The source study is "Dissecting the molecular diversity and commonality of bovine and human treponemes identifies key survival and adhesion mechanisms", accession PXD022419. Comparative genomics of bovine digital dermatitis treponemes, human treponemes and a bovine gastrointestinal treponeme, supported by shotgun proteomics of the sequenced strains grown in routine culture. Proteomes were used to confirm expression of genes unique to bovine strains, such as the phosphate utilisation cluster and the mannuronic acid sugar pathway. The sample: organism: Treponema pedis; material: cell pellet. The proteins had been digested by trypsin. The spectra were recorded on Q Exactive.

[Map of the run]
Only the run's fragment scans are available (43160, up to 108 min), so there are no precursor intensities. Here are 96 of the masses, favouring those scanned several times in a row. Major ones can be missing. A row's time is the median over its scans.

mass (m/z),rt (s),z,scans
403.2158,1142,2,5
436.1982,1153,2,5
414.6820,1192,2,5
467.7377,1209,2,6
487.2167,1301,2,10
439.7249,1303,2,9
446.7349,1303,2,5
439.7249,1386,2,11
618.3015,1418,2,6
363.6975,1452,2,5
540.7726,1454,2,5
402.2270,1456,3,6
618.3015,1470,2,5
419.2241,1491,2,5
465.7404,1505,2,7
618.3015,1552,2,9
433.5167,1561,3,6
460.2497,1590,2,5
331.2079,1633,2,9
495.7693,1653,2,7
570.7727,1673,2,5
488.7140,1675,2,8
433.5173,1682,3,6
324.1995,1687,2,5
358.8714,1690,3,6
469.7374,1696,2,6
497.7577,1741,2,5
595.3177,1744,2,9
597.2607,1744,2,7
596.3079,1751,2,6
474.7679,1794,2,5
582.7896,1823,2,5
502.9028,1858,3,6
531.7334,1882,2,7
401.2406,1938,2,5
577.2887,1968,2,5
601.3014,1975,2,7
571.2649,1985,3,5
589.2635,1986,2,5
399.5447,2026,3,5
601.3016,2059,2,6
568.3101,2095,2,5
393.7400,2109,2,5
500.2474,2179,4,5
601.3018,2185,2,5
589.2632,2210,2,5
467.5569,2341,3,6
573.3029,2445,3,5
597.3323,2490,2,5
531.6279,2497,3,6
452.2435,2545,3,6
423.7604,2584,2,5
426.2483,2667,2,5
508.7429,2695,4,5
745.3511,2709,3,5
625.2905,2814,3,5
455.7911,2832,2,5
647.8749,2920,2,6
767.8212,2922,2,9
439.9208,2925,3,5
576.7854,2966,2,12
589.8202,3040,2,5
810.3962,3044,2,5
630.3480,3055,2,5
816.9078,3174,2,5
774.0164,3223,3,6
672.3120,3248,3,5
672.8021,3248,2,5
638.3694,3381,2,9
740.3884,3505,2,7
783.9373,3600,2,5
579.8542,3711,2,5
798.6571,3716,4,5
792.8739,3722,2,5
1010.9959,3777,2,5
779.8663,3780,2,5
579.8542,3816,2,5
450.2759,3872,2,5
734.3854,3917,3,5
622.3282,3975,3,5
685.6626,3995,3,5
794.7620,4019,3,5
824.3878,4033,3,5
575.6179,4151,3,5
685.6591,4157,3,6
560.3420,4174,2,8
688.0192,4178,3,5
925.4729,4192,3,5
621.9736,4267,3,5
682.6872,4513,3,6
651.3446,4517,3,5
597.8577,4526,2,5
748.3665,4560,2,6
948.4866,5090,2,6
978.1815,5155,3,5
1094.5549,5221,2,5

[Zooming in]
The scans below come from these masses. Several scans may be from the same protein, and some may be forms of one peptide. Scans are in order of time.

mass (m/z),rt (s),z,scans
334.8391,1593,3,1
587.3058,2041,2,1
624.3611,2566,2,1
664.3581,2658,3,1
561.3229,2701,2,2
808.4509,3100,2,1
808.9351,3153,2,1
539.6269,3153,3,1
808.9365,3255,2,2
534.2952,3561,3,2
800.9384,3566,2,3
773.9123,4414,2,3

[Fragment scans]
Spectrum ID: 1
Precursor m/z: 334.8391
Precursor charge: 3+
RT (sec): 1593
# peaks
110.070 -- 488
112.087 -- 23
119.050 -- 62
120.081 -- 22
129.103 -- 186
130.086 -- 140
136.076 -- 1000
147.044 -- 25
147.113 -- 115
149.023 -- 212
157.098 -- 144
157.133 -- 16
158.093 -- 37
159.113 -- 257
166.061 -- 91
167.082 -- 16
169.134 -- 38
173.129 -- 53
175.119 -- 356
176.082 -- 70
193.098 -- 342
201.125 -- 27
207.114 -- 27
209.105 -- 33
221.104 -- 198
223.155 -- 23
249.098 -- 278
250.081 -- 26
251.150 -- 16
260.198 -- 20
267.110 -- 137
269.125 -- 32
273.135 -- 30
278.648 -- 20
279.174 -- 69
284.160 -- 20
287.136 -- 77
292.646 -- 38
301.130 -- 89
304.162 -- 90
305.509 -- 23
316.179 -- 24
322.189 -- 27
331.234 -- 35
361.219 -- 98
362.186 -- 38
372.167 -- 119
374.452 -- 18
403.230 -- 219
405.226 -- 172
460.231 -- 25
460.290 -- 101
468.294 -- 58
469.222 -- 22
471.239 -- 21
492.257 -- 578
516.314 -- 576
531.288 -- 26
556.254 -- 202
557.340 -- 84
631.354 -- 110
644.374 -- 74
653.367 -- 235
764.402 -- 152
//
What it could be:
* GYEHLVER (fairly high)
Peak assignments:
immonium H	110.07
immonium R-NH3	112.09
immonium Y	136.08
y1-NH3+	158.09
y1+	175.12
a2+	193.10
int. HL-CO	223.16
int. EH-H2O	249.10
int. HL	251.15
int. EH	267.11
y2-NH3+	287.14
y2+	304.16
y3+	403.23
y4+	516.31
y5+	653.37
y6-H2O+	764.40

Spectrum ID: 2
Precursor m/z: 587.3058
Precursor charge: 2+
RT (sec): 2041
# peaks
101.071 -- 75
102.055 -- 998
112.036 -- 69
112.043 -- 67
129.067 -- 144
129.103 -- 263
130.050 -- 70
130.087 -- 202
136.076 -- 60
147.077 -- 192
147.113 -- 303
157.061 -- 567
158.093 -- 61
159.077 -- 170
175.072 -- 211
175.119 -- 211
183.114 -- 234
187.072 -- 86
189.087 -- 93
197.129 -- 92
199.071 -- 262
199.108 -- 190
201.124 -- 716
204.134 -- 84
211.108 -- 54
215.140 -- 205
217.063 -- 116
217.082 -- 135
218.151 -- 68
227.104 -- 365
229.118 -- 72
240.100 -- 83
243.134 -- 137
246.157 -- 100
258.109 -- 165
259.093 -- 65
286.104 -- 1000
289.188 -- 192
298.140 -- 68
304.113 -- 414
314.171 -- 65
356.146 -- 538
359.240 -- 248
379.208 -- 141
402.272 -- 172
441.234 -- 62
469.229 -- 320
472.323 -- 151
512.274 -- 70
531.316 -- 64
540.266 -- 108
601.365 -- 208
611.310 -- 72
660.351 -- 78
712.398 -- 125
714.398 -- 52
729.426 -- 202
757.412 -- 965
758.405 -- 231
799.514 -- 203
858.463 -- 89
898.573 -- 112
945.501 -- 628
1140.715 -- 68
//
What it could be:
* SSEIPEELAAK (high)
Peak assignments:
immonium E	102.06
y1-H2O+	129.10
y1-NH3+	130.09
a2+	147.08
y1+	147.11
b2-H2O+	157.06
b2+	175.07
y2-NH3+	201.12
y2+	218.15
b3-H2O+	286.10
y3+	289.19
b3+	304.11
int. ELA	314.17
int. PEE	356.15
y7++	379.21
y4+	402.27
int. EIPE	469.23
y5+	531.32
int. PEELA	540.27
int. PEELAA	611.31
y6+	660.35
y7+	757.41

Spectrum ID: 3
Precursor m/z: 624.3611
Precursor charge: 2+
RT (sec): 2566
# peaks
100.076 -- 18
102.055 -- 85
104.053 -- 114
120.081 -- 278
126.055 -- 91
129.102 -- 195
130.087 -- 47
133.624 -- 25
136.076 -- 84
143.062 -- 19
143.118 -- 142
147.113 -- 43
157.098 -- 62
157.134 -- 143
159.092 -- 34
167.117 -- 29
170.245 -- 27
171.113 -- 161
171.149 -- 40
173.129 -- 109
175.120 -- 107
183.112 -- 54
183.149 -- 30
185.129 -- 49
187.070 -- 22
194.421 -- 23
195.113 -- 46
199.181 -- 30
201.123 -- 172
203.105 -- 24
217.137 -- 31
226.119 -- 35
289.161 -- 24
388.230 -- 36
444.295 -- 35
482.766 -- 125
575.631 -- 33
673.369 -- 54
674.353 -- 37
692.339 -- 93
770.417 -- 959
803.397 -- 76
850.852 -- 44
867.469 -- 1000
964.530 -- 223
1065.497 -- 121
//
What it could be:
* AVLPPPGGDVIGR (high)
Peak assignments:
a2+	143.12
int. PP-CO	167.12
b2+	171.11
y1+	175.12
int. PP	195.11
y4+	444.30
y10++	482.77
y7+	673.37
y8+	770.42
y9+	867.47
y10+	964.53

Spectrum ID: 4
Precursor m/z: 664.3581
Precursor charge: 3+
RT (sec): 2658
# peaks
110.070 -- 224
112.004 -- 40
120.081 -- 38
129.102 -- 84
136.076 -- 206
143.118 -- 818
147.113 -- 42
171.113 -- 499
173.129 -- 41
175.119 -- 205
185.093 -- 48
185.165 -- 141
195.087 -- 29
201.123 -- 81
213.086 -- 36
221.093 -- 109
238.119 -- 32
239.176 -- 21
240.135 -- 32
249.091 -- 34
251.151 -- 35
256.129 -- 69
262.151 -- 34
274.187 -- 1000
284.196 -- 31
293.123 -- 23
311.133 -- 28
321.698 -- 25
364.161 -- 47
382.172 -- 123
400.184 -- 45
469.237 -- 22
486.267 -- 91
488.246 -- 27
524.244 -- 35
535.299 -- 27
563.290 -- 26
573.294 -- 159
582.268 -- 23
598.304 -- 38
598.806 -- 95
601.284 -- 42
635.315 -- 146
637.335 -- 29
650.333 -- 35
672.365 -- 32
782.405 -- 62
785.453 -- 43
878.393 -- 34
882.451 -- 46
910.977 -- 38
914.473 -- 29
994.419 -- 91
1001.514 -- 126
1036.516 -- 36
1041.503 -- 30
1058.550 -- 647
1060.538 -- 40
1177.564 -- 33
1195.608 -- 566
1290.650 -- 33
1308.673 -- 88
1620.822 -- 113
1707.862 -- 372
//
What it could be:
* AVISGPSALHGSELVSPDVR (high)
Peak assignments:
immonium H	110.07
a2+	143.12
b2+	171.11
int. IS-CO	173.13
y1+	175.12
int. PS	185.09
int. HG	195.09
int. IS	201.12
int. PD	213.09
int. PSA-H2O	238.12
int. LH	251.15
int. PSA	256.13
y2+	274.19
b3+	284.20
y4-NH3+	469.24
y4+	486.27
int. PSALHG	563.29
y5+	573.29
y11++	598.30
y6+	672.37
y15++	782.41
y7+	785.45
y18++	910.98
y9+	1001.51
y10-NH3+	1041.50
y10+	1058.55
y11+	1195.61
y12+	1308.67
y16+	1620.82
y17+	1707.86

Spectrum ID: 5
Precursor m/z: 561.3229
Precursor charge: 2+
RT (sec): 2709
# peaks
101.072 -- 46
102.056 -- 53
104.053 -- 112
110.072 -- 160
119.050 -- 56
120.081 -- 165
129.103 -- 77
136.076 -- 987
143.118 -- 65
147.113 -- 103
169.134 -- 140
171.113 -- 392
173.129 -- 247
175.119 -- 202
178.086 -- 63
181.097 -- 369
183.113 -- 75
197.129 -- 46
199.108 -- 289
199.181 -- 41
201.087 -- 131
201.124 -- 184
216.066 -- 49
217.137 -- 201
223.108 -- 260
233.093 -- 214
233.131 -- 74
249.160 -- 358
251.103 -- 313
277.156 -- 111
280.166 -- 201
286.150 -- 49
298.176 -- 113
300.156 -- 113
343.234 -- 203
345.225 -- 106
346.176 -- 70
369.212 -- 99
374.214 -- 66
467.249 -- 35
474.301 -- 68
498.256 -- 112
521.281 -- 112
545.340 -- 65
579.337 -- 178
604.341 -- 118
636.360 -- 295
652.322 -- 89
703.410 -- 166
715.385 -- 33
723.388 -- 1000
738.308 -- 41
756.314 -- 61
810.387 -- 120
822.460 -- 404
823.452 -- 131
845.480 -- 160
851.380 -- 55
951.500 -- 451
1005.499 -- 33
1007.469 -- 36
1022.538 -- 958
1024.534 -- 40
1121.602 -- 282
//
What it could be:
* YIIQGGFPVK (fairly high)
Peak assignments:
immonium Q	101.07
immonium F	120.08
y1-H2O+	129.10
immonium Y	136.08
y1+	147.11
a2+	249.16
b2+	277.16
y3+	343.23
y6+	604.34
y7-NH3+	715.39
y8+	845.48
Probably co-isolated: YSLPTVAEVSGPHGLR, 3+, precursor 561.63. Ions: y1+ 175.12, b2+ 251.10, y3+ 345.23, y5+ 579.34, y6+ 636.36, y7+ 723.39, y8+ 822.46, y9+ 951.50, y10+ 1022.54, y11+ 1121.60

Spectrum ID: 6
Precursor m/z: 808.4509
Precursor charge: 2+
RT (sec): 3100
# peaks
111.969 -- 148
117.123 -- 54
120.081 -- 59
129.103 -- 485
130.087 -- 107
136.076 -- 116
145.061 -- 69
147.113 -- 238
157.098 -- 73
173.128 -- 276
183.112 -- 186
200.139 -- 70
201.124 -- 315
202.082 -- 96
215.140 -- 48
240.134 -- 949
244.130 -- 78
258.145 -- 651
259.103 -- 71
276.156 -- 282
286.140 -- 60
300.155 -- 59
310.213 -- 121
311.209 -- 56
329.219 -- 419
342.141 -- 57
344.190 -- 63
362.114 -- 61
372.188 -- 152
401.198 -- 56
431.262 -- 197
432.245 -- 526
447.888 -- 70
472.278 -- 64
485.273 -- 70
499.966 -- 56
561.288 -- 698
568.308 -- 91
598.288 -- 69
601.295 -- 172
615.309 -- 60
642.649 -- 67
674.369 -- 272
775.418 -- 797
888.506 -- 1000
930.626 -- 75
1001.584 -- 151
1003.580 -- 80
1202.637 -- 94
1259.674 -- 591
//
What it could be:
* ISGVGSNILTIEGVEK (high)
Peak assignments:
y1-H2O+	129.10
y1-NH3+	130.09
int. SG	145.06
y1+	147.11
int. GV	157.10
a2+	173.13
b2-H2O+	183.11
b2+	201.12
int. SN	202.08
int. LT	215.14
b3-H2O+	240.13
int. SGV	244.13
b3+	258.15
int. GSN	259.10
y2+	276.16
int. EGV	286.14
int. IEG	300.16
int. GSNI	372.19
y4+	432.25
y5+	561.29
b7-NH3+	598.29
b7+	615.31
y6+	674.37
y7+	775.42
y8+	888.51
y9+	1001.58
y12+	1259.67

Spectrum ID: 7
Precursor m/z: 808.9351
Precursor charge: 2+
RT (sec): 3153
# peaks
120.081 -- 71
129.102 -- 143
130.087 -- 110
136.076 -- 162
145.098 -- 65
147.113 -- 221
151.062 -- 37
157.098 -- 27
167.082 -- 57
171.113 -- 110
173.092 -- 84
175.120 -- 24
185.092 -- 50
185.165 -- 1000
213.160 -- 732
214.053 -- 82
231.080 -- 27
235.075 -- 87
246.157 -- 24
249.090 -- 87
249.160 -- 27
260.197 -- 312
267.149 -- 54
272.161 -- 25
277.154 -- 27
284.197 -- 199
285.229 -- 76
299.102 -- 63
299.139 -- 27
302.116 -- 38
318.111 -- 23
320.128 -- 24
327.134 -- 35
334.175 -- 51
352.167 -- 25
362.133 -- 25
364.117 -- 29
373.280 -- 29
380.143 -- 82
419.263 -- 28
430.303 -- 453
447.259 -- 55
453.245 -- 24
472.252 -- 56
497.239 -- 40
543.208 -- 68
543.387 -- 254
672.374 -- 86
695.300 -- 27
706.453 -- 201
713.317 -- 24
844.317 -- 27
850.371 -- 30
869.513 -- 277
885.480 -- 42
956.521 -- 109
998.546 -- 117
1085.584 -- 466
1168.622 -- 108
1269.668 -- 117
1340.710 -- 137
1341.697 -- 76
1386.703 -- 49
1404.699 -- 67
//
What it could be:
* IVATM(+15.99)SEYYIGIIK (high)
Peak assignments:
y1-H2O+	129.10
y1-NH3+	130.09
immonium Y	136.08
int. AT-CO	145.10
y1+	147.11
int. VA	171.11
int. AT	173.09
a2+	185.17
b2+	213.16
int. TM(+15.99)-H2O	231.08
int. M(+15.99)S	235.08
int. TM(+15.99)	249.09
int. YI-CO	249.16
y2+	260.20
int. VAT	272.16
int. YI	277.15
b3+	284.20
int. YY-CO	299.14
int. ATM(+15.99)-H2O	302.12
int. ATM(+15.99)	320.13
int. YY	327.13
int. YIG	334.18
int. SEY-H2O	362.13
int. M(+15.99)SE	364.12
y3+	373.28
int. SEY	380.14
y4+	430.30
int. YIGI	447.26
int. YYIG	497.24
int. SEYY	543.21
y5+	543.39
y6+	706.45
y7+	869.51
y8+	998.55
y9+	1085.58
y10-CH4SO+	1168.62
y11-CH4SO+	1269.67
y12-CH4SO+	1340.71
y12-H2O+	1386.70
y12+	1404.70

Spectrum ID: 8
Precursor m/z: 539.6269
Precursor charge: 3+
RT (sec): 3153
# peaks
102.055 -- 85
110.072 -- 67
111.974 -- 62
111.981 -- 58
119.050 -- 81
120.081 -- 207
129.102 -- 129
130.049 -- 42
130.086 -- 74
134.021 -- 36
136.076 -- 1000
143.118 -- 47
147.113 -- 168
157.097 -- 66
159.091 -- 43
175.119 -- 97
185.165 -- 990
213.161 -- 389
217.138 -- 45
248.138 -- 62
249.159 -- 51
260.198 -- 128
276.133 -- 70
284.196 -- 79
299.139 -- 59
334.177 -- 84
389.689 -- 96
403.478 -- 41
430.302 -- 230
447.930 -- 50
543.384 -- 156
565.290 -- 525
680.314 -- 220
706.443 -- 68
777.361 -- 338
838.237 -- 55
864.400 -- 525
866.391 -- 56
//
The same neutral mass as scan 7, in a different charge state and at about the same time. Shared peaks include scan 7's b2+, b3+, y1+, y2+, y4+, y5+ and y6+.
What it could be:
* IVATM(+15.99)SEYYIGIIK (high)
Peak assignments:
immonium E	102.06
y1-H2O+	129.10
y1-NH3+	130.09
immonium Y	136.08
y1+	147.11
a2+	185.17
b2+	213.16
y2+	260.20
b3+	284.20
int. YIG	334.18
y4+	430.30
y5+	543.38
y6+	706.44

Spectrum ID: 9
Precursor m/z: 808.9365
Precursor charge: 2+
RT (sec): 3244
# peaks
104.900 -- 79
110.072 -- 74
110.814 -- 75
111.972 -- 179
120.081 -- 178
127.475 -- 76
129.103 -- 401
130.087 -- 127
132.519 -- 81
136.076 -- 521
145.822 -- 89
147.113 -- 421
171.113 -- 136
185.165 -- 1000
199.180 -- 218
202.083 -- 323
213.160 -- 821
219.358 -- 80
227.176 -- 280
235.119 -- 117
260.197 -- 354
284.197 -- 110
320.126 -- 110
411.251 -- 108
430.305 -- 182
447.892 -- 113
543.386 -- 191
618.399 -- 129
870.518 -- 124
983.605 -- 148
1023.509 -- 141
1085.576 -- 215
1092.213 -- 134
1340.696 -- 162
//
The same neutral mass as scan 8, in a different charge state, but 2 min later. Recurring here: scan 8's b2+, b3+, y1+, y2+, y4+ and y5+.
What it could be:
* IVATM(+15.99)SEYYIGIIK (high)
Peak assignments:
y1-H2O+	129.10
y1-NH3+	130.09
immonium Y	136.08
y1+	147.11
int. VA	171.11
a2+	185.17
int. II-CO	199.18
b2+	213.16
int. II	227.18
y2+	260.20
b3+	284.20
int. ATM(+15.99)	320.13
y4+	430.31
y5+	543.39

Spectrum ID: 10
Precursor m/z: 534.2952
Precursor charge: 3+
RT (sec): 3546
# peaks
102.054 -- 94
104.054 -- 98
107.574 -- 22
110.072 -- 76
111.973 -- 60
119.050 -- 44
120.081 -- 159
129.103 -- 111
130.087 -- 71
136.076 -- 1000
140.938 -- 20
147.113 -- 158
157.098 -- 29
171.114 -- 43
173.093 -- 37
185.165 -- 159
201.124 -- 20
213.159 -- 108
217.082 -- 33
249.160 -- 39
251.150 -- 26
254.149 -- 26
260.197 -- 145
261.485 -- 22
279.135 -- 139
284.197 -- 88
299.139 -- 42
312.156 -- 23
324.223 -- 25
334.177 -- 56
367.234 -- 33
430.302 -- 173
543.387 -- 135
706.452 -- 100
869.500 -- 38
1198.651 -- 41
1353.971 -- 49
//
Relative to scan 7, this peptide measures about 15.99 Da lighter. Shared peaks include scan 7's b2+, b3+, y1+, y2+, y4+, y5+ and y6+.
What it could be:
* IVATMSEYYIGIIK (high)
Peak assignments:
immonium E	102.05
immonium M	104.05
y1-H2O+	129.10
y1-NH3+	130.09
immonium Y	136.08
y1+	147.11
int. VA	171.11
int. AT	173.09
a2+	185.17
b2+	213.16
int. SE	217.08
y2+	260.20
b3+	284.20
int. YIG	334.18
b4-H2O+	367.23
y4+	430.30
y5+	543.39
y6+	706.45

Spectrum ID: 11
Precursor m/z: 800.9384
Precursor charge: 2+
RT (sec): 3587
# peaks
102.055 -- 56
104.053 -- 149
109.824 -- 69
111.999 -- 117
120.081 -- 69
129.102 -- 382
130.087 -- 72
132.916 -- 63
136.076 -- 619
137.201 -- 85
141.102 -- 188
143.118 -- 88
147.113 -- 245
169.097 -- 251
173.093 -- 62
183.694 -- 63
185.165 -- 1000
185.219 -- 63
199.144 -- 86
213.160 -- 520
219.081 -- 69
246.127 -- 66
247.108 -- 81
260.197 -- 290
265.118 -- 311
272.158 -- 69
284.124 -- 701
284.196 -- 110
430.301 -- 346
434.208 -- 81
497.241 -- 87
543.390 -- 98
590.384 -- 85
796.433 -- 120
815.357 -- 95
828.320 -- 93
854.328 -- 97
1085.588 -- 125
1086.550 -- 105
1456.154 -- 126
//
The same neutral mass as scan 10, in a different charge state. Shared peaks include scan 10's b2+, b3+, y1+, y2+, y4+ and y5+.
What it could be:
* IVATMSEYYIGIIK (high)
Peak assignments:
immonium E	102.06
immonium M	104.05
y1-H2O+	129.10
y1-NH3+	130.09
immonium Y	136.08
y1+	147.11
int. AT	173.09
a2+	185.17
b2+	213.16
int. MS	219.08
y2+	260.20
int. VAT	272.16
b3+	284.20
y4+	430.30
int. YYIG	497.24
y5+	543.39
y9+	1085.59

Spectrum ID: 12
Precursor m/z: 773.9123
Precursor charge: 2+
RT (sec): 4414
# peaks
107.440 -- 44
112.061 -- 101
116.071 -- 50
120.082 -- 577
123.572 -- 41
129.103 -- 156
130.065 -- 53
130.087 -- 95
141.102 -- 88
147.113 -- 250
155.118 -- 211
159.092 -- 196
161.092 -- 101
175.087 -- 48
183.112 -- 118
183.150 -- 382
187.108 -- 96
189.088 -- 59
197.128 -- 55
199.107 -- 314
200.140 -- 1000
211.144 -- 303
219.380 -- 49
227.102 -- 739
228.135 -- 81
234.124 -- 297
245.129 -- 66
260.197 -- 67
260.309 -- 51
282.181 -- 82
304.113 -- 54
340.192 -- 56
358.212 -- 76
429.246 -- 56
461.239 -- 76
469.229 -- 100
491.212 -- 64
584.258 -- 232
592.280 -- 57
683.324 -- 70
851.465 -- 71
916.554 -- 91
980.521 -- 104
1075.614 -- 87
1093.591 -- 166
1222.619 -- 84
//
What it could be:
* NIPEIEDVFVMLK (high)
Peak assignments:
immonium F	120.08
y1-H2O+	129.10
y1-NH3+	130.09
y1+	147.11
a2+	200.14
b2+	228.14
y2+	260.20
int. DVFV	461.24
int. PEIE	469.23
int. EDVF	491.21
int. PEIED	584.26
int. PEIEDV	683.32
y7+	851.47
y8+	980.52
y9+	1093.59
y10+	1222.62

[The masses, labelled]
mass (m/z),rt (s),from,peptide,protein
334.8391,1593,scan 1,GYEHLVER,murA
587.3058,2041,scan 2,SSEIPEELAAK,murA
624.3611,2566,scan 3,AVLPPPGGDVIGR,murA
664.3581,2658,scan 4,AVISGPSALHGSELVSPDVR,murA
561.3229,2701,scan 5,YIIQGGFPVK,murA
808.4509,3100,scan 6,ISGVGSNILTIEGVEK,murA
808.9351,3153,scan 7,IVATM(+15.99)SEYYIGIIK,(Fe-S)-binding protein (S6A3P0)
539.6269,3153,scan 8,IVATM(+15.99)SEYYIGIIK,(Fe-S)-binding protein (S6A3P0)
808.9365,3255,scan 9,IVATM(+15.99)SEYYIGIIK,(Fe-S)-binding protein (S6A3P0)
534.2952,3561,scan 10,IVATMSEYYIGIIK,(Fe-S)-binding protein (S6A3P0)
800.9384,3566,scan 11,IVATMSEYYIGIIK,(Fe-S)-binding protein (S6A3P0)
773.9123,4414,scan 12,NIPEIEDVFVMLK,murA

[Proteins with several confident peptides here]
- Scans 1, 2, 3, 4, 5, 6 and 12: 7 peptides of UDP-N-acetylglucosamine 1-carboxyvinyltransferase (murA, S5ZQ82, Treponema pedis). These scans cover residues 4-13, 43-55, 81-91, 109-121, 205-220, 360-379 and 406-413 of its 425 residues.